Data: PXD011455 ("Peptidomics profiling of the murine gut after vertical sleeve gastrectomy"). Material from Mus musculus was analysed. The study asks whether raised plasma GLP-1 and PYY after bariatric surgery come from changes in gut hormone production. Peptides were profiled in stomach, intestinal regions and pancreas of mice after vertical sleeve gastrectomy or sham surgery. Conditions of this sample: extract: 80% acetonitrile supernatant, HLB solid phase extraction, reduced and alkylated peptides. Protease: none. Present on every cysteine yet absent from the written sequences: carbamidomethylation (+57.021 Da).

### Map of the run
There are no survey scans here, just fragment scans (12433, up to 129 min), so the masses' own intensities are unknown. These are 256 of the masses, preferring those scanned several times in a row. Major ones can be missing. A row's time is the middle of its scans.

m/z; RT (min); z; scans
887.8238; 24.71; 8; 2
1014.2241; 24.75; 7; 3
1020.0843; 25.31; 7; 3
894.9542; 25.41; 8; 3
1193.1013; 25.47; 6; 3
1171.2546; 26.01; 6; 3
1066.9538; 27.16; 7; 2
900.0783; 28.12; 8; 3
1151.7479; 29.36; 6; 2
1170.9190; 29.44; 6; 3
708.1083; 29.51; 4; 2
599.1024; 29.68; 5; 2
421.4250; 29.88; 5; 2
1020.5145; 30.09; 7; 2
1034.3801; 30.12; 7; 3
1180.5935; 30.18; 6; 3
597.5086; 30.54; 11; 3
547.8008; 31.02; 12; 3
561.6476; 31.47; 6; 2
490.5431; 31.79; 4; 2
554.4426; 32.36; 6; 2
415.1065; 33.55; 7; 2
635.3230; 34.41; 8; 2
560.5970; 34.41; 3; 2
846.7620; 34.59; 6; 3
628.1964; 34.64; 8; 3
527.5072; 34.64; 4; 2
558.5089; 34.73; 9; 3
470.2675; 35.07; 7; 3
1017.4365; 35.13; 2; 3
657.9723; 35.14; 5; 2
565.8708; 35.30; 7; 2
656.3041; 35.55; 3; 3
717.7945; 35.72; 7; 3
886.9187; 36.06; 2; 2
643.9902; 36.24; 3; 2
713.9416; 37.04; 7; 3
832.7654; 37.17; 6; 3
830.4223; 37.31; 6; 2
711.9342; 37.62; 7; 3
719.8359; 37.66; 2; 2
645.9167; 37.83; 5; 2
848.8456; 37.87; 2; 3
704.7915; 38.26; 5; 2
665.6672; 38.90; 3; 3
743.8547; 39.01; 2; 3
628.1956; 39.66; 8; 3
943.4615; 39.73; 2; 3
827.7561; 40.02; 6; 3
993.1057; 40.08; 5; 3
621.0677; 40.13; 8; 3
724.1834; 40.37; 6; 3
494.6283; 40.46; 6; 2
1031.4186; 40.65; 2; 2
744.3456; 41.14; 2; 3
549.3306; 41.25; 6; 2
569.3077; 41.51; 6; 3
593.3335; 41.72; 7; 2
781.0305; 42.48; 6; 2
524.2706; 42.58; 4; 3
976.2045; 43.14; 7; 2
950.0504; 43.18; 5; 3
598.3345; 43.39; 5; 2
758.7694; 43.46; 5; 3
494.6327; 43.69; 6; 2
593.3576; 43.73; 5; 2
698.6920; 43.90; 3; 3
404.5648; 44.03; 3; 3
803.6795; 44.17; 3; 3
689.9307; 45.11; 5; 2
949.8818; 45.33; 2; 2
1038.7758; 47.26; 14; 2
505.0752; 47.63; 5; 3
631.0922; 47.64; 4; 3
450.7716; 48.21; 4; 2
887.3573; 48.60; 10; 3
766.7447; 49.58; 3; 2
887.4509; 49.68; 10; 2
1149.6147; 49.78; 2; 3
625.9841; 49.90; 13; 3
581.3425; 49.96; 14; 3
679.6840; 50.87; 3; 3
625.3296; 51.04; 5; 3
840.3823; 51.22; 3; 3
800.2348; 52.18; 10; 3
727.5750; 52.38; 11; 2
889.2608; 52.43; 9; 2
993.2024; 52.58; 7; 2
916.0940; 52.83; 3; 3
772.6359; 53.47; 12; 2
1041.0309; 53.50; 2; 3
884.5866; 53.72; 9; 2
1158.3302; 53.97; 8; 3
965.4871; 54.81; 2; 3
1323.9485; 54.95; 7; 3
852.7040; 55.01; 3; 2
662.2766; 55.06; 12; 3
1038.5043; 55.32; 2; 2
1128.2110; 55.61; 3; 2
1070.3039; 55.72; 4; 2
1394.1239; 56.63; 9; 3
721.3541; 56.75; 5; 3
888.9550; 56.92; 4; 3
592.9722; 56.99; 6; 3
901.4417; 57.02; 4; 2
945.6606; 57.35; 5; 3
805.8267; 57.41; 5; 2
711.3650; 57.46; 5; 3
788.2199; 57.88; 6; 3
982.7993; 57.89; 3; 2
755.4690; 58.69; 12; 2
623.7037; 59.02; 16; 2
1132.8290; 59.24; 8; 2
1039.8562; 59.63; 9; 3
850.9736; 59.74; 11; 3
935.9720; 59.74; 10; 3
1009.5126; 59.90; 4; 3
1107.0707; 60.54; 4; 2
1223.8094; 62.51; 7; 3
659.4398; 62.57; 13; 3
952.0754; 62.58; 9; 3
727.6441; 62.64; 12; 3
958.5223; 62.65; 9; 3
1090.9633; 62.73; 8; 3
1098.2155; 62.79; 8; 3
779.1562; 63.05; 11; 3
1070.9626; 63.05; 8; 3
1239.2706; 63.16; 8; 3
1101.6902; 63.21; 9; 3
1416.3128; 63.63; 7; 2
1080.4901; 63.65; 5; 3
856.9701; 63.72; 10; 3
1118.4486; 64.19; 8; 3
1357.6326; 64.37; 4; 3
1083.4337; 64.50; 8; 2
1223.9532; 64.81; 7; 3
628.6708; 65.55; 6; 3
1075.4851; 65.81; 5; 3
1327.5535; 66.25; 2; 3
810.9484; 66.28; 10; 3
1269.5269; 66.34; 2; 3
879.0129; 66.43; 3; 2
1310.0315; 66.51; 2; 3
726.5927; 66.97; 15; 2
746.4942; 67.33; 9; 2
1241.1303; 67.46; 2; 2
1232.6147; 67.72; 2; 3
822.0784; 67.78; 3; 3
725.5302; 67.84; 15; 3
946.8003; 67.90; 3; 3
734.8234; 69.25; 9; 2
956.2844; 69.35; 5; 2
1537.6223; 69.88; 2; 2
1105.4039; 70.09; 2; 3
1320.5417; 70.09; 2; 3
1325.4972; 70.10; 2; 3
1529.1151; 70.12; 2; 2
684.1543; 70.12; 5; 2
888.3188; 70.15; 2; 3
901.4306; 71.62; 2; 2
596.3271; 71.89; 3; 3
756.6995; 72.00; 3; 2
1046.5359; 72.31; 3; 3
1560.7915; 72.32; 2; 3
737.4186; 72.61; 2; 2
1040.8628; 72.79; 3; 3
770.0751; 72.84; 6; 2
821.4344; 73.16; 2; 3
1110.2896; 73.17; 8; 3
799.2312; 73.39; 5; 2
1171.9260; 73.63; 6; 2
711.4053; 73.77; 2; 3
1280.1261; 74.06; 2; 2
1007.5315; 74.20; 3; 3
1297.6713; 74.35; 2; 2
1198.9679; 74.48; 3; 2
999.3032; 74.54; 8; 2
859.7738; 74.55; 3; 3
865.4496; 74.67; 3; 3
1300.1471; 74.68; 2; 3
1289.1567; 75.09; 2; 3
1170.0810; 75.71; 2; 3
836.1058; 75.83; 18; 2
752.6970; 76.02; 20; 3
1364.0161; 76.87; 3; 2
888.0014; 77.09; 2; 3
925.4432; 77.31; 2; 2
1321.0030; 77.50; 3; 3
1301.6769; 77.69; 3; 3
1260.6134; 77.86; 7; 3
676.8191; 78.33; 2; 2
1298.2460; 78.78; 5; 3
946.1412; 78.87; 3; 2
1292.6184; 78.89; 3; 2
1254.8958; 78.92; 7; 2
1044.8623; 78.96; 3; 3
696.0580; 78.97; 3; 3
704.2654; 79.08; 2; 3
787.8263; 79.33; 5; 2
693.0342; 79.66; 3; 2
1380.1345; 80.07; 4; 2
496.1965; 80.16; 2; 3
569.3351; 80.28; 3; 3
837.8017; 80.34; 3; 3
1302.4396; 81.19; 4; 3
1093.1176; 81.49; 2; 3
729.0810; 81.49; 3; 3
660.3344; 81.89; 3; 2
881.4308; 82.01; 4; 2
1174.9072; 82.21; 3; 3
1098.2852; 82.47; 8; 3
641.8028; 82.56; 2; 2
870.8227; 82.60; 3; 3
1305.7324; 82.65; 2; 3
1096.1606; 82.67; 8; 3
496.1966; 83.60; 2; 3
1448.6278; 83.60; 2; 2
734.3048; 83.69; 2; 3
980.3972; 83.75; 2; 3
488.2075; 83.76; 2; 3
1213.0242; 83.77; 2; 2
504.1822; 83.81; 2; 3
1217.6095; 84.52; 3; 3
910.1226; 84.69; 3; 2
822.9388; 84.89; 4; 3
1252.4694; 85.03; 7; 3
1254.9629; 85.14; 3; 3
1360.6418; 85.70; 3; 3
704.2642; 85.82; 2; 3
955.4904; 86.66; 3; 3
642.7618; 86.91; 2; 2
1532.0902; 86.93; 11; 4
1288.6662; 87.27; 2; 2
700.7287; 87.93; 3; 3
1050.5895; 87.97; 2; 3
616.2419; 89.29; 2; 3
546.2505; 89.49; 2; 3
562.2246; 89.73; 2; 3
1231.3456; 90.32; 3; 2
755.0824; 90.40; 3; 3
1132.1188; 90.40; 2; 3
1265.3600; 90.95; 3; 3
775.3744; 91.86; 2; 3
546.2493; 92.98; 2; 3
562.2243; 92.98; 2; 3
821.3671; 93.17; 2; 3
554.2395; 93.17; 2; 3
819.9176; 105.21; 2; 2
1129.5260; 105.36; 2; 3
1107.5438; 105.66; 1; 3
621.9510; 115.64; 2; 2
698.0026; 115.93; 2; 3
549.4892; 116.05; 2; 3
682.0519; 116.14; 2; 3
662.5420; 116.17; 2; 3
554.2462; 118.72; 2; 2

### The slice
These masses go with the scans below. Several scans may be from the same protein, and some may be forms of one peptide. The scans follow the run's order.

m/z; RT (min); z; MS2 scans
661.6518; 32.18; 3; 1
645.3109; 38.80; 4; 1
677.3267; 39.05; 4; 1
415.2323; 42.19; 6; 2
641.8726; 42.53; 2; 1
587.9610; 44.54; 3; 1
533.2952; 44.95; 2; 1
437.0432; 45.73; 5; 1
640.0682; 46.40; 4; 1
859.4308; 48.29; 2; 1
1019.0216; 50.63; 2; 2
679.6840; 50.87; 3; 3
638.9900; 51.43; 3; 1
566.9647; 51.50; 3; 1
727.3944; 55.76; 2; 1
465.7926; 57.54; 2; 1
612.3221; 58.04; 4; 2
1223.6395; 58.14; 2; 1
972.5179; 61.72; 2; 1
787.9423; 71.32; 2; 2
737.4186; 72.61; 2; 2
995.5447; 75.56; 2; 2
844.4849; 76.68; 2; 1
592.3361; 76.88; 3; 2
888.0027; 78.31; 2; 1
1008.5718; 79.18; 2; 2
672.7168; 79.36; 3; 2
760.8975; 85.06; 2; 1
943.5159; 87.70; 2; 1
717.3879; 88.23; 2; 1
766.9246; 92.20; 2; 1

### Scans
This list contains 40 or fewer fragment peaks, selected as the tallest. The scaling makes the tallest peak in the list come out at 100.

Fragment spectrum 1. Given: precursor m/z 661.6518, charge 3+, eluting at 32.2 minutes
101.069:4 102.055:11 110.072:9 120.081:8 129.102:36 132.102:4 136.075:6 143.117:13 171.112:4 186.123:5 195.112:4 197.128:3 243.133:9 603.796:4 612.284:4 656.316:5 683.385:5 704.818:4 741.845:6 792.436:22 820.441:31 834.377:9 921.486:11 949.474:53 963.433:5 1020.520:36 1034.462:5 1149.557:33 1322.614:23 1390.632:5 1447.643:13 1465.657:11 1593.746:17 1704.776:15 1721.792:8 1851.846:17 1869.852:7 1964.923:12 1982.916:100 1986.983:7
Fragment matches: 132.10 y1 +L | 834.38 y8 | 963.43 y9 +E | 1034.46 y10 +A | 171.11 b2 +GL | 683.39 b6 | 820.44 b7 +H | 949.47 b8 +E | 1020.52 b9 +A | 1149.56 b10 +E | 603.80 b11 2+ +G | 704.82 b13 2+ +DS | 1465.66 b14 +G | 1593.75 b15 +K | 1851.85 b17 +EE | 243.13 y2-H2O | 1390.63 b13-H2O | 1447.64 b14-H2O | 1704.78 b16-H2O | 143.12 a2 | 921.49 a8 | 186.12 internal-GK | 101.07 Q immonium | 102.06 E immonium | 110.07 H immonium
Interpretation: GLLQRDHEAEGDSGKEEL
Est. probability: 0.99
From: Endoplasmic reticulum resident protein 27 (Erp27, Q9D8U3)

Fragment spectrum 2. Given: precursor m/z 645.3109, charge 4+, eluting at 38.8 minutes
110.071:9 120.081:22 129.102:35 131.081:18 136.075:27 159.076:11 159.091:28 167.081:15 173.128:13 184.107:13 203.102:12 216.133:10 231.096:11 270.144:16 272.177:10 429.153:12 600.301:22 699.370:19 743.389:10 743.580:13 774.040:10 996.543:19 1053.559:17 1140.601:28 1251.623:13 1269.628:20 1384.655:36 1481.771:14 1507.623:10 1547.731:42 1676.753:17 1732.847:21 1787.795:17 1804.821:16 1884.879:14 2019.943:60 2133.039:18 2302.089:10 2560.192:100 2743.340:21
Fragment matches: 600.30 y4 | 699.37 y5 +V | 996.54 y8 +PSI | 1053.56 y9 +G | 1140.60 y10 +S | 1269.63 y11 +E | 1384.66 y12 +D | 1547.73 y13 +Y | 1676.75 y14 +E | 1804.82 y15 +Q | 2019.94 y17 +SK | 2133.04 y18 +I | 1251.62 y11-H2O | 1787.80 y15-NH3 | 2302.09 y19-NH3 | 429.15 b3-NH3 | 1507.62 b12-H2O | 216.13 internal-SK | 110.07 H immonium | 136.08 Y immonium | 159.09 W immonium
Interpretation: QMWISKQEYDESGPSIVHRKC
Est. probability: 0.99
From: Actin, cytoplasmic 1 (Actb, P60710) (or a close relative)

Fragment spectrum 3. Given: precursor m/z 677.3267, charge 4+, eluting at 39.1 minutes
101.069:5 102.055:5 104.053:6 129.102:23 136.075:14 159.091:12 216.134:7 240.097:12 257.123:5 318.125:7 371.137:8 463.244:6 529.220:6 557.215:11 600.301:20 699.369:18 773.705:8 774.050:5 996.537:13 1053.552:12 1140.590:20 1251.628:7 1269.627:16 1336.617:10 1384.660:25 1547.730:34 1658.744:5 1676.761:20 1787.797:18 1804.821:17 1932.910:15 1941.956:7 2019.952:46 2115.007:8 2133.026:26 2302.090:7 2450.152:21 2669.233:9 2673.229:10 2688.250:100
Compared with scan 2, the neutral mass is about 128.06 Da heavier. The peaks in common include scan 2's y10, y11, y12, y13, y14, y15, y17 and y18.
Fragment matches: 463.24 y3 +RKC | 600.30 y4 +H | 699.37 y5 +V | 996.54 y8 +PSI | 1053.55 y9 +G | 1140.59 y10 +S | 1269.63 y11 +E | 1384.66 y12 +D | 1547.73 y13 +Y | 1676.76 y14 +E | 1804.82 y15 +Q | 1932.91 y16 +K | 2019.95 y17 +S | 2133.03 y18 +I | 773.71 y19 3+ +W | 2450.15 y20 +M | 257.12 b2 +QQ | 1251.63 y11-H2O | 1658.74 y14-H2O | 1787.80 y15-NH3 | 2115.01 y18-H2O | 2302.09 y19-NH3 | 240.10 b2-NH3 | 371.14 b3-NH3 | 557.22 b4-NH3 | 216.13 internal-SK | 318.13 internal-MW | 102.06 E immonium | 104.05 M immonium | 136.08 Y immonium | 159.09 W immonium
Interpretation: QQMWISKQEYDESGPSIVHRKC
Est. probability: 0.99
From: Actin, cytoplasmic 1 (Actb, P60710) (or a close relative)

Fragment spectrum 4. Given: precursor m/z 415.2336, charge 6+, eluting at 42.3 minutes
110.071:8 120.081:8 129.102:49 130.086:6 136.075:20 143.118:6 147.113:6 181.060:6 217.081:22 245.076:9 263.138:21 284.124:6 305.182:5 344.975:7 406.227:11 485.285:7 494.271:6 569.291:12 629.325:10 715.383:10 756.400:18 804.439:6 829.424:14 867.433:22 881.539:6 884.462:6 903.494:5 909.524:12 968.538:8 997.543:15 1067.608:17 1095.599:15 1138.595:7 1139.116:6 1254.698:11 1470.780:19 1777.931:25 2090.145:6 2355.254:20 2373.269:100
Fragment matches: 147.11 y1 +K | 305.18 y3 +SA | 406.23 y4 +T | 569.29 y5 +Y | 968.54 y9 | 1254.70 y12 +GTK | 1470.78 y14 +SE | 1777.93 y17 +HAV | 2090.15 y20 +LAK | 2373.27 y23 +PGE | 129.10 y1-H2O | 130.09 y1-NH3 | 2355.25 y23-H2O | 217.08 internal-SE | 284.12 internal-PGE | 110.07 H immonium | 136.08 Y immonium
Interpretation: LPGELAKHAVSEGTKAVTKYTSAK
Est. probability: 0.90
From: Histone H2B type 1-K (H2bc12, Q8CGP1) (or a close relative)

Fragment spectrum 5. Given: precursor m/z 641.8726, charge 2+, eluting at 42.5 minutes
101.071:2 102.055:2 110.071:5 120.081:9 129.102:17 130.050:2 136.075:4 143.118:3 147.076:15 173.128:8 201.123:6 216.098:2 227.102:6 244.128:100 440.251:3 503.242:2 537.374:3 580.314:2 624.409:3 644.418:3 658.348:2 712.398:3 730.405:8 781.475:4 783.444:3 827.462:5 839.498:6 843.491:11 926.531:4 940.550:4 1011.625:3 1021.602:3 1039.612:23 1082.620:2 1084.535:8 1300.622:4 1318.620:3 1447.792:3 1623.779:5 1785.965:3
Fragment matches: 147.08 y1 +Q | 244.13 y2 +P | 440.25 y4 +PV | 1082.62 y10 | 201.12 b2 +SL | 503.24 b5 +SQS | 730.41 b7 +KV | 843.49 b8 +L | 940.55 b9 +P | 1039.61 b10 +V | 130.05 y1-NH3 | 227.10 y2-NH3 | 712.40 b7-H2O | 1021.60 b10-H2O | 173.13 a2 | 216.10 internal-SQ | 101.07 Q immonium
Interpretation: SLSQSKVLPVPQ
Est. probability: 0.99
From: Beta-casein (CSN2, P02666, Bos taurus), a common contaminant

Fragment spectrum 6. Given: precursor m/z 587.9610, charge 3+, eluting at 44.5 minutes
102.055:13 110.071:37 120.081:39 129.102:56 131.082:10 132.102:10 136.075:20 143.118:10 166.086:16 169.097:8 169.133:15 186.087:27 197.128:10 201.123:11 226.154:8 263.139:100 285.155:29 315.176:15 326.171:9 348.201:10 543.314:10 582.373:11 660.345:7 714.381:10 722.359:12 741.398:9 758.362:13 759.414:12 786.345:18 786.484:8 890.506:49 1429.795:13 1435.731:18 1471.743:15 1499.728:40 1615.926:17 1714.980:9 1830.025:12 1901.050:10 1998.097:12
Fragment matches: 166.09 y1 +F | 263.14 y2 +P | 786.35 b6 | 1499.73 b12 | 722.36 b6-CH4SO | 1435.73 b12-CH4SO | 758.36 a6 | 1471.74 a12 | 326.17 internal-PVE | 714.38 internal-PKYPVE | 102.06 E immonium | 110.07 H immonium | 120.08 F immonium | 136.08 Y immonium
Interpretation: HKEM[Oxidation]PFPKYPVEPF
Est. probability: 0.55
From: Beta-casein (CSN2, P02666, Bos taurus), a common contaminant, if the peptide is right

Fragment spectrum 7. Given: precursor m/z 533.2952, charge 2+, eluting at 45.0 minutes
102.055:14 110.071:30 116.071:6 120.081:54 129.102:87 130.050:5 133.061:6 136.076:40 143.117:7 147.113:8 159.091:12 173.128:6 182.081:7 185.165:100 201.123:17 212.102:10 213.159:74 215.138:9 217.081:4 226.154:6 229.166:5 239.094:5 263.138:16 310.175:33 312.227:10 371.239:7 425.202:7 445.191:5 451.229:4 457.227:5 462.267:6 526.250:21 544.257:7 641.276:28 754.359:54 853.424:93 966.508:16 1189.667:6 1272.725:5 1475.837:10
Fragment matches: 147.11 y1 +K | 310.18 y2 +Y | 425.20 y3 +D | 526.25 y4 +T | 641.28 y5 +D | 754.36 y6 +L | 853.42 y7 +V | 966.51 y8 +L | 213.16 b2 +VL | 312.23 b3 +V | 129.10 y1-H2O | 185.17 a2 | 217.08 internal-DT | 445.19 internal-LDTD | 136.08 Y immonium
Interpretation: VLVLDTDYK
Est. probability: 0.99
From: Beta-lactoglobulin (LGB, P02754, Bos taurus), a common contaminant

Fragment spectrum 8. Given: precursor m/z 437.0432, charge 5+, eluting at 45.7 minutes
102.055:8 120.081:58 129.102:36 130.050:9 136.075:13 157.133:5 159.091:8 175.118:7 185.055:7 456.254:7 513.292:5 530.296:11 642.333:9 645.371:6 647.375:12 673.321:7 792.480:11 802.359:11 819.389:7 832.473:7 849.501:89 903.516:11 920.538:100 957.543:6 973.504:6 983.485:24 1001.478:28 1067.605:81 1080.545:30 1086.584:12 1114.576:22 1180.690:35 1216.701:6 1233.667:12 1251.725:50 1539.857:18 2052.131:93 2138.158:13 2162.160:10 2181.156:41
Fragment matches: 175.12 y1 +R | 792.48 y6 | 849.50 y7 +G | 920.54 y8 +A | 1067.61 y9 +F | 1180.69 y10 +I | 1251.73 y11 +A | 1539.86 y13 +CK | 2052.13 y17 | 130.05 b1 +[Acetyl]-S | 456.25 b4 +GRL | 642.33 b5 +W | 802.36 b6 +C | 1114.58 b9 +KAI | 832.47 y7-NH3 | 903.52 y8-NH3 | 983.49 b8-H2O | 102.06 a1 | 1086.58 a9 | 513.29 internal-GRLW | 120.08 F immonium | 136.08 Y immonium | 159.09 W immonium
Interpretation: [Acetyl]-SGRLWCKAIFAGYKRGLR
Est. probability: 0.99
From: Large ribosomal subunit protein eL33 (Rpl35a, O55142)

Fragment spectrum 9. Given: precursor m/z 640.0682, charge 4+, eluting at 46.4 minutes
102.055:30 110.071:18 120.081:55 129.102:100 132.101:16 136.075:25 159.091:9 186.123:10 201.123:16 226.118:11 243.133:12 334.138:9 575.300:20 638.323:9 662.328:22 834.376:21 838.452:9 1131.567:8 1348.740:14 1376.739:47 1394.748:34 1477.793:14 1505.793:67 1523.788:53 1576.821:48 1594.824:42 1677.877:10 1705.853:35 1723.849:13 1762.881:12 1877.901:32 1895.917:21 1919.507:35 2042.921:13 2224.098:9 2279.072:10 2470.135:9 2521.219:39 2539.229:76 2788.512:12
Against scan 1, the neutral mass is about 574.31 Da heavier. Shared peaks include scan 1's y1 and y8. Shifted by that mass: scan 1's b7 to 1394.75 (b12 here), b8 to 1523.79 (b13 here), b9 to 1594.82 (b14 here), b10 to 1723.85 (b15 here).
Fragment matches: 132.10 y1 +L | 575.30 y5 | 662.33 y6 +S | 834.38 y8 +GD | 2224.10 y20 | 334.14 b3 +EGF | 1394.75 b12 | 1523.79 b13 +E | 1594.82 b14 +A | 1723.85 b15 +E | 1895.92 b17 +GD | 243.13 y2-H2O | 1376.74 b12-H2O | 1505.79 b13-H2O | 1576.82 b14-H2O | 1705.85 b15-H2O | 1762.88 b16-H2O | 1877.90 b17-H2O | 2279.07 b21-H2O | 102.06 a1 | 186.12 internal-KG | 110.07 H immonium | 120.08 F immonium
Interpretation: EGFLKGLLQRDHEAEGDSGKEEL
Est. probability: 0.90
From: Endoplasmic reticulum resident protein 27 (Erp27, Q9D8U3)

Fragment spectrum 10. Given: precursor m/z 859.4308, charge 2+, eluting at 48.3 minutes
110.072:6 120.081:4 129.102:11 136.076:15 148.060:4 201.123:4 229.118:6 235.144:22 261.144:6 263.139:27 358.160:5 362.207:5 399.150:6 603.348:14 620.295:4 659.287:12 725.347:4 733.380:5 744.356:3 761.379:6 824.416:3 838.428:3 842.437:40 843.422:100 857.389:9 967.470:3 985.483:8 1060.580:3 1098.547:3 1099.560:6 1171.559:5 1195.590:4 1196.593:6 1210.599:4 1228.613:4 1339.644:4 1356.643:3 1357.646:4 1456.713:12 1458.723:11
Fragment matches: 148.06 y1 +E | 261.14 y2 +L | 659.29 y6 | 857.39 y8 +PT | 985.48 y9 +K | 1356.64 y12 +EEL | 263.14 b2 +VY | 362.21 b3 +V | 620.30 b5 +EE | 733.38 b6 +L | 358.16 y3-H2O | 967.47 y9-H2O | 235.14 a2 | 399.15 internal-PEGD | 136.08 Y immonium | 1357.65 y12 M+1
Interpretation: VYVEELKPTPEGDLE
Est. probability: 0.99
From: Beta-lactoglobulin (LGB, P02754, Bos taurus), a common contaminant

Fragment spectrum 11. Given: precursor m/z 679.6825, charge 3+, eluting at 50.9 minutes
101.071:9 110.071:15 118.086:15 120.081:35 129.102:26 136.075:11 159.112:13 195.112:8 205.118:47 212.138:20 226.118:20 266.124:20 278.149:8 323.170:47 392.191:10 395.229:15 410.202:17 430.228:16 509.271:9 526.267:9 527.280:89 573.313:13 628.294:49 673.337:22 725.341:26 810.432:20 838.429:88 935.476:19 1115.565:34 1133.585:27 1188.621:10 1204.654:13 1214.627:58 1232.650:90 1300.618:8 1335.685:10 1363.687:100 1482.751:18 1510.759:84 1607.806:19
Fragment matches: 118.09 y1 +V | 205.12 y2 +S | 430.23 y4 +PQ | 527.28 y5 +P | 266.12 b2 +HQ | 628.29 b5 +PHQ | 725.34 b6 +P | 838.43 b7 +L | 935.48 b8 +P | 1133.59 b10 +PT | 1232.65 b11 +V | 1363.69 b12 +M | 1510.76 b13 +F | 1607.81 b14 +P | 509.27 y5-H2O | 1115.57 b10-H2O | 673.34 b12-H2O 2+ | 810.43 a7 | 1204.65 a11 | 195.11 internal-PP | 226.12 internal-QP | 323.17 internal-PPQ | 395.23 internal-PPTV | 410.20 internal-PPQS | 526.27 internal-PPTVM | 573.31 internal-PHQPL | 101.07 Q immonium | 110.07 H immonium | 120.08 F immonium
Interpretation: HQPHQPLPPTVMFPPQSV
Est. probability: 0.99
From: Beta-casein (CSN2, P02666, Bos taurus), a common contaminant

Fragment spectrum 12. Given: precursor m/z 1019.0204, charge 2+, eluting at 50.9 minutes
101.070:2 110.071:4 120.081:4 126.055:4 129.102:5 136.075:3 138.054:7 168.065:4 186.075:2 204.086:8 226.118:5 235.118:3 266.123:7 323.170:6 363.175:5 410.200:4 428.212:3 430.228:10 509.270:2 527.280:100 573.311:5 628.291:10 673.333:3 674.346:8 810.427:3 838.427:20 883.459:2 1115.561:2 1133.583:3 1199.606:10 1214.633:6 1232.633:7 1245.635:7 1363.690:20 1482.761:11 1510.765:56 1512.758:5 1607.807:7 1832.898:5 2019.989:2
The same neutral mass as scan 11, in a different charge state and at about the same time. The peaks in common include that scan's b5, b7, b10, b12, b13, b14, y4 and y5.
Fragment matches: 430.23 y4 | 527.28 y5 +P | 674.35 y6 +F | 1199.61 y11 | 266.12 b2 +HQ | 363.18 b3 +P | 628.29 b5 +HQ | 838.43 b7 +PL | 1133.58 b10 +PPT | 1363.69 b12 +VM | 1510.77 b13 +F | 1607.81 b14 +P | 509.27 y5-H2O | 1115.56 b10-H2O | 1214.63 b11-H2O | 810.43 a7 | 1482.76 a13 | 226.12 internal-QP | 235.12 internal-PH | 323.17 internal-PPQ | 410.20 internal-PPQS | 573.31 internal-PHQPL | 673.33 internal-PPTVMF | 101.07 Q immonium | 110.07 H immonium | 120.08 F immonium
Interpretation: HQPHQPLPPTVMFPPQSV
Est. probability: 0.99
From: Beta-casein (CSN2, P02666, Bos taurus), a common contaminant

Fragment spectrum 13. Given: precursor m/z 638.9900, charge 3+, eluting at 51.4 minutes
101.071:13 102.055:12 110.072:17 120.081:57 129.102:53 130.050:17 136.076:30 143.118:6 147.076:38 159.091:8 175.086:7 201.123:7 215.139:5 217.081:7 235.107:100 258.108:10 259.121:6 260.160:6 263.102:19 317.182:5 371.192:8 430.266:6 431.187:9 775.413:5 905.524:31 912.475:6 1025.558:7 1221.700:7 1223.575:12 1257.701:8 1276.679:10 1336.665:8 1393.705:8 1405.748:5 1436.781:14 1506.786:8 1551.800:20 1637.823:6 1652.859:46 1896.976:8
Fragment matches: 147.08 y1 +Q | 260.16 y2 +L | 317.18 y3 +G | 430.27 y4 +I | 1221.70 y11 | 1436.78 y13 +SQ | 1551.80 y14 +D | 1652.86 y15 +T | 263.10 b2 +DF | 130.05 y1-NH3 | 235.11 a2 | 217.08 internal-TD | 258.11 internal-QE | 371.19 internal-LQE | 101.07 Q immonium | 102.06 E immonium | 110.07 H immonium | 120.08 F immonium
Interpretation: DFTDSQLQEGKHVIGLQ
Est. probability: 0.99
From: Transgelin (Tagln, P37804)

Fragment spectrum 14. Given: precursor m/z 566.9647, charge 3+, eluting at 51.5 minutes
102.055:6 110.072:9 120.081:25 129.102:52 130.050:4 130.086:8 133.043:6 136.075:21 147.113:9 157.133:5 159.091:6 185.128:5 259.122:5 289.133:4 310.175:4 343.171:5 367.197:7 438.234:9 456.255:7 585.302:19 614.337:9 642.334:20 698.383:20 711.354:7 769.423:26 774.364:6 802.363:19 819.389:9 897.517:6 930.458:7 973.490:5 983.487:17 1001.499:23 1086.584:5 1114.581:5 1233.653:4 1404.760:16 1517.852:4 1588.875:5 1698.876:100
Against scan 8, this peptide measures about 482.31 Da lighter. The peaks in common include that scan's b1, b4, b5, b6 and b9. Shifted by that mass: scan 8's y6 to 310.18 (y2 here), y7 to 367.20 (y3 here), y8 to 438.23 (y4 here), y9 to 585.30 (y5 here), y10 to 698.38 (y6 here).
Fragment matches: 147.11 y1 +K | 310.18 y2 +Y | 367.20 y3 +G | 438.23 y4 +A | 585.30 y5 +F | 698.38 y6 +I | 769.42 y7 +A | 897.52 y8 +K | 130.05 b1 +[Acetyl]-S | 343.17 b3 +GR | 456.26 b4 +L | 642.33 b5 +W | 802.36 b6 +C | 930.46 b7 +K | 1001.50 b8 +A | 1114.58 b9 +I | 129.10 y1-H2O | 130.09 y1-NH3 | 983.49 b8-H2O | 102.06 a1 | 614.34 a5 | 1086.58 a9 | 1698.88 precursor | 157.13 internal-AI-CO | 185.13 internal-AI | 289.13 internal-CK | 120.08 F immonium | 133.04 C(cam) immonium | 136.08 Y immonium | 159.09 W immonium
Interpretation: [Acetyl]-SGRLWCKAIFAGYK
Est. probability: 0.99
From: Large ribosomal subunit protein eL33 (Rpl35a, O55142)

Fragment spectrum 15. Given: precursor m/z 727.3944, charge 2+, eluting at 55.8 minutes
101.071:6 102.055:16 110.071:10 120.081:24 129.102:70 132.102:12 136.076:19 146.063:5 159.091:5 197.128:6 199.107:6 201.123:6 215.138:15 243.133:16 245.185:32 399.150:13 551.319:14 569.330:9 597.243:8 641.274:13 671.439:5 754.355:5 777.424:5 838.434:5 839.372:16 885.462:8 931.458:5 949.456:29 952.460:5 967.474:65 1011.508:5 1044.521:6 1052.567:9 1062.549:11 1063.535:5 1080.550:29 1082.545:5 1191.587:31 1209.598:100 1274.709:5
Fragment matches: 132.10 y1 +L | 245.19 y2 +I | 885.46 y8 | 243.13 b2 +EL | 569.33 b5 +KPT | 967.47 b9 | 1080.55 b10 +L | 1209.60 b11 +E | 551.32 b5-H2O | 777.42 b7-H2O | 949.46 b9-H2O | 1062.55 b10-H2O | 1063.54 b10-NH3 | 1191.59 b11-H2O | 102.06 a1 | 215.14 a2 | 1052.57 a10 | 199.11 internal-PT | 399.15 internal-PEGD | 641.27 internal-PEGDLE
Interpretation: ELKPTPEGDLEIL
Est. probability: 0.99
From: Beta-lactoglobulin (LGB, P02754, Bos taurus), a common contaminant

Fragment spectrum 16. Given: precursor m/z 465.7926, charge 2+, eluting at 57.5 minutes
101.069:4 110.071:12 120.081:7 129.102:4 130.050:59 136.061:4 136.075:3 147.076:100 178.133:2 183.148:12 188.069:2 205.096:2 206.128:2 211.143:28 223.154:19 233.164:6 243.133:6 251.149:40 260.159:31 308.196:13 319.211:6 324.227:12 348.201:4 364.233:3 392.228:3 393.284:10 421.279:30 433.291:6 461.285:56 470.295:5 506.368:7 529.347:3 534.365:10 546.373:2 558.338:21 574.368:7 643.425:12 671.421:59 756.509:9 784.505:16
Fragment matches: 147.08 y1 +Q | 260.16 y2 +L | 470.30 y4 +PL | 251.15 b2 +HL | 348.20 b3 +P | 461.29 b4 +L | 558.34 b5 +P | 671.42 b6 +L | 784.51 b7 +L | 130.05 y1-NH3 | 243.13 y2-NH3 | 223.15 a2 | 433.29 a4 | 643.43 a6 | 756.51 a7 | 183.15 internal-LP-CO | 211.14 internal-LP | 308.20 internal-PLP | 324.23 internal-LPL | 421.28 internal-LPLP | 534.37 internal-PLPLL | 101.07 Q immonium | 110.07 H immonium
Interpretation: HLPLPLLQ
Est. probability: 0.90
From: Beta-casein (CSN2, P02666, Bos taurus), a common contaminant

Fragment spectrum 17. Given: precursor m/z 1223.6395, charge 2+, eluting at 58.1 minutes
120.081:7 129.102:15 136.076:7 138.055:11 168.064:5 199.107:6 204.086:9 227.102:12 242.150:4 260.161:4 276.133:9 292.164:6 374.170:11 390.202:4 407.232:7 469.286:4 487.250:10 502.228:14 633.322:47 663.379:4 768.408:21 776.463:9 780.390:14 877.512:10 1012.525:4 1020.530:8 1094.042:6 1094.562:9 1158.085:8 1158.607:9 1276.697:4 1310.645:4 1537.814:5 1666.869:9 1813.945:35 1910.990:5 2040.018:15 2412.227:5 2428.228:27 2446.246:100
Fragment matches: 260.16 y2 +QL | 407.23 y3 +F | 633.32 y5 +PE | 780.39 y6 +F | 663.38 b6 | 776.46 b7 +L | 877.51 b8 +T | 1537.81 b14 | 1666.87 b15 +E | 1813.95 b16 +F | 1910.99 b17 +P | 2040.02 b18 +E | 1020.53 b18 2+ | 1094.04 b19 2+ +F | 1158.09 b20 2+ +Q | 242.15 y2-H2O | 390.20 y3-NH3 | 2446.25 precursor | 199.11 internal-PE-CO | 227.10 internal-PE | 276.13 internal-FQ | 292.16 internal-YK | 374.17 internal-EFP | 502.23 internal-PEFQ | 120.08 F immonium | 136.08 Y immonium
Interpretation: SGVYKKLTGKDVNFEFPEFQL
Est. probability: 0.99
From: Small ribosomal subunit protein eS7 (Rps7, P62082)

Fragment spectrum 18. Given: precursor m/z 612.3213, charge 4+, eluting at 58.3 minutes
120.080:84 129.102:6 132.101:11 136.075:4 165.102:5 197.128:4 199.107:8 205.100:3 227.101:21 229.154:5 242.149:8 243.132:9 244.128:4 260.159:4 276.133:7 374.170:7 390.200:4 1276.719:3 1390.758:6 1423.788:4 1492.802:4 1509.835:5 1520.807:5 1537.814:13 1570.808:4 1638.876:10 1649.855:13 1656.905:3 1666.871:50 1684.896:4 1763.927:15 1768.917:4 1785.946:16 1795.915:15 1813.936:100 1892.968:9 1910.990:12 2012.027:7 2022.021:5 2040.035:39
The same neutral mass as scan 17, at another charge and at about the same time. The peaks in common include scan 17's b15, b16, b17, b18 and y2.
Fragment matches: 132.10 y1 +L | 260.16 y2 +Q | 244.13 b3 +SGV | 1276.72 b12 | 1390.76 b13 +N | 1666.87 b15 +FE | 1813.94 b16 +F | 1910.99 b17 +P | 2040.04 b18 +E | 242.15 y2-H2O | 243.13 y2-NH3 | 390.20 y3-NH3 | 1520.81 b14-NH3 | 1649.86 b15-NH3 | 1795.92 b16-H2O | 1892.97 b17-H2O | 2022.02 b18-H2O | 1638.88 a15 | 1785.95 a16 | 2012.03 a18 | 199.11 internal-PE-CO | 227.10 internal-PE | 276.13 internal-FQ | 374.17 internal-EFP | 120.08 F immonium | 136.08 Y immonium
Interpretation: SGVYKKLTGKDVNFEFPEFQL
Est. probability: 0.99
From: Small ribosomal subunit protein eS7 (Rps7, P62082)

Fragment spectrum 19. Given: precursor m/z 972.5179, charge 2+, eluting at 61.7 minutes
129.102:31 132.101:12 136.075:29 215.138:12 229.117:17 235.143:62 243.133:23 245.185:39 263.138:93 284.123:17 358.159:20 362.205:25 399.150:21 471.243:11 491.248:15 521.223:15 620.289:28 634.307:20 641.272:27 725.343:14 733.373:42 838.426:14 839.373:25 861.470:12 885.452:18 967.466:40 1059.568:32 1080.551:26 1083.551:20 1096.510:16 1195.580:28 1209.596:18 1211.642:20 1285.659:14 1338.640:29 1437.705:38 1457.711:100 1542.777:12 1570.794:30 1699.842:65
Against scan 10, the neutral mass is about 226.17 Da heavier. The peaks in common include that scan's b2, b3, b5 and b6. Shifted by that mass: scan 10's y6 to 885.45 (y8 here), y8 to 1083.55 (y10 here), y9 to 1211.64 (y11 here).
Fragment matches: 132.10 y1 +L | 245.19 y2 +I | 885.45 y8 | 1083.55 y10 +PT | 1211.64 y11 +K | 263.14 b2 +VY | 362.21 b3 +V | 491.25 b4 +E | 620.29 b5 +E | 733.37 b6 +L | 861.47 b7 +K | 1059.57 b9 +PT | 1285.66 b11 +PE | 1457.71 b13 +GD | 1570.79 b14 +L | 1699.84 b15 +E | 235.14 a2 | 215.14 internal-EL-CO | 229.12 internal-VE | 243.13 internal-EL | 284.12 internal-PEG | 358.16 internal-VEE | 399.15 internal-PEGD | 471.24 internal-VEEL | 521.22 internal-YVEE | 641.27 internal-PEGDLE | 136.08 Y immonium
Interpretation: VYVEELKPTPEGDLEIL
Est. probability: 0.99
From: Beta-lactoglobulin (LGB, P02754, Bos taurus), a common contaminant

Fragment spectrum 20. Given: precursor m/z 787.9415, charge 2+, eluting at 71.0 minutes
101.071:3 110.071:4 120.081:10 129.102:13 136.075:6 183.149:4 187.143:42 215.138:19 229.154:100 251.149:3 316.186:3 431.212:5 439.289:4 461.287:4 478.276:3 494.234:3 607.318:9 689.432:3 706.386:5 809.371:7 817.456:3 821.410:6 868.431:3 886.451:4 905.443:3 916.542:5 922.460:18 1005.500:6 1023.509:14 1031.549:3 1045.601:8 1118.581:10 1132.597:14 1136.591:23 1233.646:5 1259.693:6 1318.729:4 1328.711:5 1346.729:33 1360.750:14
Fragment matches: 229.15 y2 +PL | 439.29 y4 +PL | 689.43 y6 +HL | 1045.60 y9 +ENL | 1259.69 y11 +DV | 1360.75 y12 +T | 215.14 b2 +TL | 316.19 b3 +T | 431.21 b4 +D | 886.45 b8 | 1023.51 b9 +H | 1136.59 b10 +L | 1233.65 b11 +P | 1346.73 b12 +L | 868.43 b8-H2O | 1005.50 b9-H2O | 1118.58 b10-H2O | 1328.71 b12-H2O | 187.14 a2 | 1318.73 a12 | 251.15 internal-LH | 461.29 internal-LHLP | 478.28 internal-NLHL | 494.23 internal-ENLH | 110.07 H immonium
Interpretation: TLTDVENLHLPLPL
Est. probability: 0.99
From: Beta-casein (CSN2, P02666, Bos taurus), a common contaminant

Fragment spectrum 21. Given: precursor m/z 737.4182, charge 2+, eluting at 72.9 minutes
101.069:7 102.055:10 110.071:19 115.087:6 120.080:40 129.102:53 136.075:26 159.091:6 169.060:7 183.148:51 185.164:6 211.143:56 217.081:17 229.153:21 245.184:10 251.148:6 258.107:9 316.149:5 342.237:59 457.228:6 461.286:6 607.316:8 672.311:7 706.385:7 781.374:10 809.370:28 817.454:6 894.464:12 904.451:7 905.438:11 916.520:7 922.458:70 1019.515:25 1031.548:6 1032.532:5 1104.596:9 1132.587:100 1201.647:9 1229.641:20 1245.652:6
Fragment matches: 245.18 y2 +LL | 342.24 y3 +P | 217.08 b2 +TD | 316.15 b3 +V | 672.31 b6 +ENL | 809.37 b7 +H | 922.46 b8 +L | 1019.52 b9 +P | 1132.59 b10 +L | 1229.64 b11 +P | 904.45 b8-H2O | 905.44 b8-NH3 | 781.37 a7 | 894.46 a8 | 1104.60 a10 | 1201.65 a11 | 183.15 internal-LP-CO | 211.14 internal-LP | 251.15 internal-LH | 461.29 internal-LHLP | 102.06 E immonium | 110.07 H immonium
Interpretation: TDVENLHLPLPLL
Est. probability: 0.99
From: Beta-casein (CSN2, P02666, Bos taurus), a common contaminant

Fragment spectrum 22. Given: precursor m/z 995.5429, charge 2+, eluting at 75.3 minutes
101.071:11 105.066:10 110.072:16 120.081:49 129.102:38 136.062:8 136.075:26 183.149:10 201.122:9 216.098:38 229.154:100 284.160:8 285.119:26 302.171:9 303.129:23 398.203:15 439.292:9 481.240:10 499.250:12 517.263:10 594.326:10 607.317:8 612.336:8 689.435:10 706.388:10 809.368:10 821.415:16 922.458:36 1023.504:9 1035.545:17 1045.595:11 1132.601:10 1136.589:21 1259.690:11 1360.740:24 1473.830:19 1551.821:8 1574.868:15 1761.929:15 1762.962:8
Against scan 20, the neutral mass is about 415.20 Da heavier. Recurring here: that scan's y2, y4, y6, y9, y11 and y12. Shifted by that mass: that scan's b10 to 1551.82 (b14 here), b12 to 1761.93 (b16 here).
Fragment matches: 229.15 y2 +PL | 439.29 y4 +PL | 689.44 y6 +HL | 1045.60 y9 +ENL | 1259.69 y11 +DV | 1360.74 y12 +T | 1473.83 y13 +L | 1574.87 y14 +T | 216.10 b2 +SQ | 303.13 b3 +S | 517.26 b5 +LT | 1551.82 b14 | 1761.93 b16 +PL | 285.12 b3-H2O | 398.20 b4-H2O | 499.25 b5-H2O | 612.34 b6-H2O | 201.12 internal-SL | 284.16 internal-SLT-H2O | 302.17 internal-SLT | 101.07 Q immonium | 110.07 H immonium
Interpretation: SQSLTLTDVENLHLPLPL
Est. probability: 0.99
From: Beta-casein (CSN2, P02666, Bos taurus), a common contaminant

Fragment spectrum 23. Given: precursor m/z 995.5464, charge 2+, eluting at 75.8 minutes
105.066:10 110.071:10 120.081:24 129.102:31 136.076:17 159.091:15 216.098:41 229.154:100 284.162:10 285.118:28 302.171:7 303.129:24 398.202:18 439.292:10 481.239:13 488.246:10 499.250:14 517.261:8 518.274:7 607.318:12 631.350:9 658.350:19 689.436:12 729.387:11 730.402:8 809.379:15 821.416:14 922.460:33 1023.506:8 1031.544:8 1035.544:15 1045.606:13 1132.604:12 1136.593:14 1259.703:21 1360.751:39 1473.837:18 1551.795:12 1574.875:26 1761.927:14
The same precursor as scan 22. Shared peaks include that scan's y2, y4, y6, y9, y11, y12, y13 and y14.
Fragment matches: 229.15 y2 +PL | 439.29 y4 +PL | 689.44 y6 +HL | 1045.61 y9 +ENL | 1259.70 y11 +DV | 1360.75 y12 +T | 1473.84 y13 +L | 1574.88 y14 +T | 216.10 b2 +SQ | 303.13 b3 +S | 517.26 b5 +LT | 1551.80 b14 | 1761.93 b16 +PL | 285.12 b3-H2O | 398.20 b4-H2O | 499.25 b5-H2O | 284.16 internal-SLT-H2O | 302.17 internal-SLT | 110.07 H immonium
Interpretation: SQSLTLTDVENLHLPLPL
Est. probability: 0.99
From: Beta-casein (CSN2, P02666, Bos taurus), a common contaminant

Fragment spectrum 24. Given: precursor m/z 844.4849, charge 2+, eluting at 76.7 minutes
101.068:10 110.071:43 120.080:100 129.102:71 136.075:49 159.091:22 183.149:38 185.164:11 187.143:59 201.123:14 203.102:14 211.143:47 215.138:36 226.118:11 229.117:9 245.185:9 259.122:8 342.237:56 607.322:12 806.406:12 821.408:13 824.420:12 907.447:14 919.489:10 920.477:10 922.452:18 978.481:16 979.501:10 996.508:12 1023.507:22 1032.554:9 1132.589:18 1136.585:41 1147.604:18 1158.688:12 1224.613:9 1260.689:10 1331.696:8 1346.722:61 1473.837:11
Relative to scan 20, this peptide measures about 113.09 Da heavier. Recurring here: scan 20's b2, b9, b10 and b12. Moved by the same mass: scan 20's y2 to 342.24 (y3 here), y9 to 1158.69 (y10 here), y12 to 1473.84 (y13 here).
Fragment matches: 245.19 y2 +LL | 342.24 y3 +P | 1158.69 y10 | 1473.84 y13 +TDV | 215.14 b2 +TL | 1023.51 b9 | 1136.59 b10 +L | 1346.72 b12 +PL | 187.14 a2 | 110.07 H immonium
Interpretation: TLTDVENLHLPLPLL
Est. probability: 0.90
From: Beta-casein (CSN2, P02666, Bos taurus), a common contaminant

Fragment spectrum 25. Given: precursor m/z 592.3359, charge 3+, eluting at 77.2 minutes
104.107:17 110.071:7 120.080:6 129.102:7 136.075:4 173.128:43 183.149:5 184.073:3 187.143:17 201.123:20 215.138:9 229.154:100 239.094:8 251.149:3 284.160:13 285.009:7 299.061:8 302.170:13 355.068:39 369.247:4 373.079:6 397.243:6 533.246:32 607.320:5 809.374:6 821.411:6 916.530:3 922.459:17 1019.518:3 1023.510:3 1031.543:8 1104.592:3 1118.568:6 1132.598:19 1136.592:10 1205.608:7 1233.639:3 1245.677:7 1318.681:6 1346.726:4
Fragment matches: 229.15 y2 +PL | 201.12 b2 +SL | 302.17 b3 +T | 284.16 b3-H2O | 397.24 b4-H2O | 1205.61 b11-H2O | 1318.68 b12-H2O | 173.13 a2 | 187.14 internal-LT-CO | 215.14 internal-LT | 251.15 internal-LH | 110.07 H immonium
Interpretation: SLTLTDVENLHLPLPL
Est. probability: 0.60
From: Beta-casein (CSN2, P02666, Bos taurus), a common contaminant, if the peptide is right

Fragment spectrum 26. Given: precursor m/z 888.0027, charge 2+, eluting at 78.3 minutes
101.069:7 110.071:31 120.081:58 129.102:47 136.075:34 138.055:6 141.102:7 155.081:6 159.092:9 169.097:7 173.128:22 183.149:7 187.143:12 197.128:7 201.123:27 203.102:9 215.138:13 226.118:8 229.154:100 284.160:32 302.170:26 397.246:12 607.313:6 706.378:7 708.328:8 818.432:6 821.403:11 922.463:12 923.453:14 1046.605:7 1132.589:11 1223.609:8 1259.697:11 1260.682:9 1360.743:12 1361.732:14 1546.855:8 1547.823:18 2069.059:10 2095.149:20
Against scan 20, this peptide measures about 200.12 Da heavier. Recurring here: that scan's y2, y11 and y12. Moved by the same mass: that scan's b12 to 1546.86 (b14 here).
Fragment matches: 229.15 y2 +PL | 1259.70 y11 | 1360.74 y12 +T | 201.12 b2 +SL | 302.17 b3 +T | 1546.86 b14 | 284.16 b3-H2O | 397.25 b4-H2O | 173.13 a2 | 187.14 internal-LT-CO | 197.13 internal-LT-H2O | 215.14 internal-LT | 110.07 H immonium
Interpretation: SLTLTDVENLHLPLPL
Est. probability: 0.90
From: Beta-casein (CSN2, P02666, Bos taurus), a common contaminant

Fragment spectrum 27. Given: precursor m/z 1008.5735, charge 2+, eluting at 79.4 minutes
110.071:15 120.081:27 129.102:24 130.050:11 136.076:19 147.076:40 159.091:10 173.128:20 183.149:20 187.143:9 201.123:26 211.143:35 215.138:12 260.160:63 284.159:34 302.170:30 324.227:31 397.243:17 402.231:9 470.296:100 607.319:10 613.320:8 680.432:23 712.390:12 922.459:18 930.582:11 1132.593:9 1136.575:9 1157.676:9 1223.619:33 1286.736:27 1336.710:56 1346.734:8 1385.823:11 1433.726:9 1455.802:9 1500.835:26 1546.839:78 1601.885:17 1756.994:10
Compared with scan 26, this peptide measures about 241.14 Da heavier. Recurring here: that scan's b2, b3 and b14. Moved by the same mass: scan 26's y2 to 470.30 (y4 here), y11 to 1500.84 (y13 here), y12 to 1601.89 (y14 here).
Fragment matches: 147.08 y1 +Q | 260.16 y2 +L | 470.30 y4 +PL | 680.43 y6 +PL | 930.58 y8 +HL | 1286.74 y11 +ENL | 1385.82 y12 +V | 1500.84 y13 +D | 1601.89 y14 +T | 201.12 b2 +SL | 302.17 b3 +T | 1223.62 b11 | 1336.71 b12 +L | 1546.84 b14 +PL | 1756.99 b16 +PL | 130.05 y1-NH3 | 284.16 b3-H2O | 397.24 b4-H2O | 613.32 b6-H2O | 712.39 b7-H2O | 173.13 a2 | 183.15 internal-LP-CO | 187.14 internal-LT-CO | 211.14 internal-LP | 215.14 internal-LT | 324.23 internal-LPL | 110.07 H immonium
Interpretation: SLTLTDVENLHLPLPLLQ
Est. probability: 0.99
From: Beta-casein (CSN2, P02666, Bos taurus), a common contaminant

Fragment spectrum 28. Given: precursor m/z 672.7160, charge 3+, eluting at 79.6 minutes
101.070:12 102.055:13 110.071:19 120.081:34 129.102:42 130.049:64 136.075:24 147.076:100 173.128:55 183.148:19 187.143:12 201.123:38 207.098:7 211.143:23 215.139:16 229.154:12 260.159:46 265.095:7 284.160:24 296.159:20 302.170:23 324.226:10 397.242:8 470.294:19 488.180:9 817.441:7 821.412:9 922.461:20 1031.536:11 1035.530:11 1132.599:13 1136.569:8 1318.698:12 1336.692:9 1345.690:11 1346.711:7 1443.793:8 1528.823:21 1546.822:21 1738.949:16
Same neutral mass as scan 27, in a different charge state and at about the same time. The peaks in common include that scan's b2, b3, b12, b14, y1, y2 and y4.
Fragment matches: 147.08 y1 +Q | 260.16 y2 +L | 470.29 y4 +PL | 201.12 b2 +SL | 302.17 b3 +T | 1336.69 b12 | 1546.82 b14 +PL | 130.05 y1-NH3 | 284.16 b3-H2O | 397.24 b4-H2O | 1318.70 b12-H2O | 1528.82 b14-H2O | 1738.95 b16-H2O | 173.13 a2 | 183.15 internal-LP-CO | 187.14 internal-LT-CO | 211.14 internal-LP | 215.14 internal-LT | 324.23 internal-LPL | 101.07 Q immonium | 102.06 E immonium | 110.07 H immonium
Interpretation: SLTLTDVENLHLPLPLLQ
Est. probability: 0.90
From: Beta-casein (CSN2, P02666, Bos taurus), a common contaminant

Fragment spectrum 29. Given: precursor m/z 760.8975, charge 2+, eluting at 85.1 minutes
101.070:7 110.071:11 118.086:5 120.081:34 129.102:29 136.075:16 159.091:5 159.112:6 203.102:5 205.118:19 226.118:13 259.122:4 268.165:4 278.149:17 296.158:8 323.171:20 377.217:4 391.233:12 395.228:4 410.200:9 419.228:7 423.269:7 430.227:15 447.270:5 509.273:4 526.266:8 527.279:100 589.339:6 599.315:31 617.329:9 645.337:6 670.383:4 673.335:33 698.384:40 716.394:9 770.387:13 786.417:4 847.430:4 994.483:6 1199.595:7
Relative to scan 11, this peptide measures about 516.25 Da lighter. Recurring here: that scan's y1, y2, y4 and y5. Moved by the same mass: scan 11's b8 to 419.23 (b4 here), b10 to 617.33 (b6 here), b11 to 716.39 (b7 here), b12 to 847.43 (b8 here).
Fragment matches: 118.09 y1 +V | 205.12 y2 +S | 430.23 y4 +PQ | 527.28 y5 +P | 1199.60 y11 | 419.23 b4 | 617.33 b6 +PT | 716.39 b7 +V | 847.43 b8 +M | 994.48 b9 +F | 509.27 y5-H2O | 599.32 b6-H2O | 698.38 b7-H2O | 391.23 a4 | 226.12 internal-PQ | 278.15 internal-PPT-H2O | 296.16 internal-PPT | 323.17 internal-PPQ | 395.23 internal-PPTV | 410.20 internal-PPQS | 526.27 internal-PPTVM | 673.34 internal-PPTVMF | 101.07 Q immonium | 120.08 F immonium
Interpretation: [Gln->pyro-Glu]-QPLPPTVMFPPQSV
Est. probability: 0.99
From: Beta-casein (CSN2, P02666, Bos taurus), a common contaminant

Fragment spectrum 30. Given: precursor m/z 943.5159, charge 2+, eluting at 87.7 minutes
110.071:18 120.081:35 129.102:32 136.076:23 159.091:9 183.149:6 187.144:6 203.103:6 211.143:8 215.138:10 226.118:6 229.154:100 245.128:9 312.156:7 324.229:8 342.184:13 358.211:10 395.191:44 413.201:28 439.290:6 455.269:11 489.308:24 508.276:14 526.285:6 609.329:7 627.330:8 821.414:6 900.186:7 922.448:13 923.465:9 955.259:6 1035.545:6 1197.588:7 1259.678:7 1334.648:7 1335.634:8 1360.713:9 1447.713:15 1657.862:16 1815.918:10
Against scan 22, this peptide measures about 104.05 Da lighter. The peaks in common include that scan's y2, y4 and y11. Shifted by that mass: that scan's b5 to 413.20 (b4 here), b16 to 1657.86 (b15 here).
Fragment matches: 229.15 y2 +PL | 439.29 y4 +PL | 1259.68 y11 | 312.16 b3 +[Gln->pyro-Glu]-QSL | 413.20 b4 +T | 526.29 b5 +L | 627.33 b6 +T | 1197.59 b11 | 1334.65 b12 +H | 1447.71 b13 +L | 1657.86 b15 +PL | 211.14 y2-H2O | 395.19 b4-H2O | 508.28 b5-H2O | 609.33 b6-H2O | 187.14 internal-LT-CO | 215.14 internal-LT | 110.07 H immonium
Interpretation: [Gln->pyro-Glu]-QSLTLTDVENLHLPLPL
Est. probability: 0.99
From: Beta-casein (CSN2, P02666, Bos taurus), a common contaminant

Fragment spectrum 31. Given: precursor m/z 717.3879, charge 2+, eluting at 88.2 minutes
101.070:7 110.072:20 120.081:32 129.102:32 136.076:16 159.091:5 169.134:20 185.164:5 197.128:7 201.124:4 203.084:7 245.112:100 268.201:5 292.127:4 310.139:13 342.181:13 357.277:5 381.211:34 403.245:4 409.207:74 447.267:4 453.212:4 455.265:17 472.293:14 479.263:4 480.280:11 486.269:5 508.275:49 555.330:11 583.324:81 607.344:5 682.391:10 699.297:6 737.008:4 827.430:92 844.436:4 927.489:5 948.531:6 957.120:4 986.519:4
Fragment matches: 245.11 y2 +PE | 827.43 y7 | 310.14 b3 +[Gln->pyro-Glu]-QTP | 409.21 b4 +V | 508.28 b5 +V | 607.34 b6 +V | 292.13 b3-H2O | 381.21 a4 | 480.28 a5 | 169.13 internal-PV-CO | 197.13 internal-PV | 342.18 internal-PPF | 455.27 internal-PPFL | 486.27 internal-PFLQ | 583.32 internal-PPFLQ | 101.07 Q immonium | 120.08 F immonium
Interpretation: [Gln->pyro-Glu]-QTPVVVPPFLQPE
Est. probability: 0.99
From: Beta-casein (CSN2, P02666, Bos taurus), a common contaminant

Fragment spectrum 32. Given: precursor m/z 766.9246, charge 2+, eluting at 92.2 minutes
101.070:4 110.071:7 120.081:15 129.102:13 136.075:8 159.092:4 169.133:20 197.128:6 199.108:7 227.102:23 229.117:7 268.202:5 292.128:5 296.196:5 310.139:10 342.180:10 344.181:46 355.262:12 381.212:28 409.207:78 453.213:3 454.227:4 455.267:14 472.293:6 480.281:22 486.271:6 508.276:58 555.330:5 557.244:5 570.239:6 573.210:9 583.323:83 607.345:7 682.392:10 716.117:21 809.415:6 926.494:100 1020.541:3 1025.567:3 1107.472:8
Relative to scan 31, this peptide measures about 99.07 Da heavier. The peaks in common include that scan's b3, b4, b5 and b6. Shifted by that mass: scan 31's y2 to 344.18 (y3 here), y7 to 926.49 (y8 here).
Fragment matches: 344.18 y3 +PEV | 926.49 y8 | 1025.57 y9 +V | 310.14 b3 +[Gln->pyro-Glu]-QTP | 409.21 b4 +V | 508.28 b5 +V | 607.35 b6 +V | 229.12 y2-H2O | 454.23 y4-H2O | 292.13 b3-H2O | 381.21 a4 | 480.28 a5 | 169.13 internal-PV-CO | 197.13 internal-PV | 199.11 internal-TP | 227.10 internal-PE | 296.20 internal-PVV | 342.18 internal-PPF | 455.27 internal-PPFL | 486.27 internal-PFLQ | 583.32 internal-PPFLQ | 101.07 Q immonium | 120.08 F immonium
Interpretation: [Gln->pyro-Glu]-QTPVVVPPFLQPEV
Est. probability: 0.90
From: Beta-casein (CSN2, P02666, Bos taurus), a common contaminant

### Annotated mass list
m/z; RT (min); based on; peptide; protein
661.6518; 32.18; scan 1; GLLQRDHEAEGDSGKEEL; Erp27
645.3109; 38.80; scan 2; QMWISKQEYDESGPSIVHRKC; Actb (or a close relative)
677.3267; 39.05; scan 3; QQMWISKQEYDESGPSIVHRKC; Actb (or a close relative)
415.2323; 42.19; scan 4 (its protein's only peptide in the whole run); LPGELAKHAVSEGTKAVTKYTSAK; H2bc12 (or a close relative) (rests on one peptide)
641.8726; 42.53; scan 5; SLSQSKVLPVPQ; CSN2 of Bos taurus, a contaminant
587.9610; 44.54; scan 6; HKEM[Oxidation]PFPKYPVEPF (uncertain); CSN2 of Bos taurus, a contaminant, if the peptide is right
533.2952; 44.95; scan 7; VLVLDTDYK; LGB of Bos taurus, a contaminant
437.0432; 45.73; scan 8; [Acetyl]-SGRLWCKAIFAGYKRGLR; Rpl35a
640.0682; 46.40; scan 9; EGFLKGLLQRDHEAEGDSGKEEL; Erp27
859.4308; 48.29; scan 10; VYVEELKPTPEGDLE; LGB of Bos taurus, a contaminant
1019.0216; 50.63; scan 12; HQPHQPLPPTVMFPPQSV; CSN2 of Bos taurus, a contaminant
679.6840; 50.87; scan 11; HQPHQPLPPTVMFPPQSV; CSN2 of Bos taurus, a contaminant
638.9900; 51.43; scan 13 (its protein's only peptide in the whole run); DFTDSQLQEGKHVIGLQ; Tagln (rests on one peptide)
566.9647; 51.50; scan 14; [Acetyl]-SGRLWCKAIFAGYK; Rpl35a
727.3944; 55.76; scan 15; ELKPTPEGDLEIL; LGB of Bos taurus, a contaminant
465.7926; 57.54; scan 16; HLPLPLLQ; CSN2 of Bos taurus, a contaminant
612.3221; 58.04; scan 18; SGVYKKLTGKDVNFEFPEFQL; Rps7
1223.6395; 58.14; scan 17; SGVYKKLTGKDVNFEFPEFQL; Rps7
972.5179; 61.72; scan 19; VYVEELKPTPEGDLEIL; LGB of Bos taurus, a contaminant
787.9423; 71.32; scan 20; TLTDVENLHLPLPL; CSN2 of Bos taurus, a contaminant
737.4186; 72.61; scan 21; TDVENLHLPLPLL; CSN2 of Bos taurus, a contaminant
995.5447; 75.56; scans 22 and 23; SQSLTLTDVENLHLPLPL; CSN2 of Bos taurus, a contaminant
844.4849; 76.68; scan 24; TLTDVENLHLPLPLL; CSN2 of Bos taurus, a contaminant
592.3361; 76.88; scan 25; SLTLTDVENLHLPLPL (uncertain); CSN2 of Bos taurus, a contaminant, if the peptide is right
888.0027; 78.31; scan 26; SLTLTDVENLHLPLPL; CSN2 of Bos taurus, a contaminant
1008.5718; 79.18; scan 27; SLTLTDVENLHLPLPLLQ; CSN2 of Bos taurus, a contaminant
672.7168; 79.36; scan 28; SLTLTDVENLHLPLPLLQ; CSN2 of Bos taurus, a contaminant
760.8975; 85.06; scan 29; [Gln->pyro-Glu]-QPLPPTVMFPPQSV; CSN2 of Bos taurus, a contaminant
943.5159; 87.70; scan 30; [Gln->pyro-Glu]-QSLTLTDVENLHLPLPL; CSN2 of Bos taurus, a contaminant
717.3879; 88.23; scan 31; [Gln->pyro-Glu]-QTPVVVPPFLQPE; CSN2 of Bos taurus, a contaminant
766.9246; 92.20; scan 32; [Gln->pyro-Glu]-QTPVVVPPFLQPEV; CSN2 of Bos taurus, a contaminant

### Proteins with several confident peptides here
- Scans 1 and 9: 2 peptides of Endoplasmic reticulum resident protein 27 (Erp27, Q9D8U3). These scans cover residues 250-272 of its 272 residues.
- Scans 2 and 3: 2 peptides of Actin, cytoplasmic 1 (Actb, P60710). These scans cover residues 353-374 of its 375 residues. Each could also come from a close relative.
- Scans 5, 11, 12, 16, 20, 21, 22, 23, 24, 26, 27, 28, 29, 30, 31 and 32: 13 peptides of Beta-casein (CSN2, P02666, Bos taurus), a common contaminant. These scans cover residues 94-107, 137-156, 160-177 and 179-190 of its 224 residues. Scans 6 and 25 may belong here too.
- Scans 7, 10, 15 and 19: 4 peptides of Beta-lactoglobulin (LGB, P02754, Bos taurus), a common contaminant. These scans cover residues 57-73 and 108-116 of its 178 residues.
- Scans 8 and 14: 2 peptides of Large ribosomal subunit protein eL33 (Rpl35a, O55142). These scans cover residues 2-19 of its 110 residues.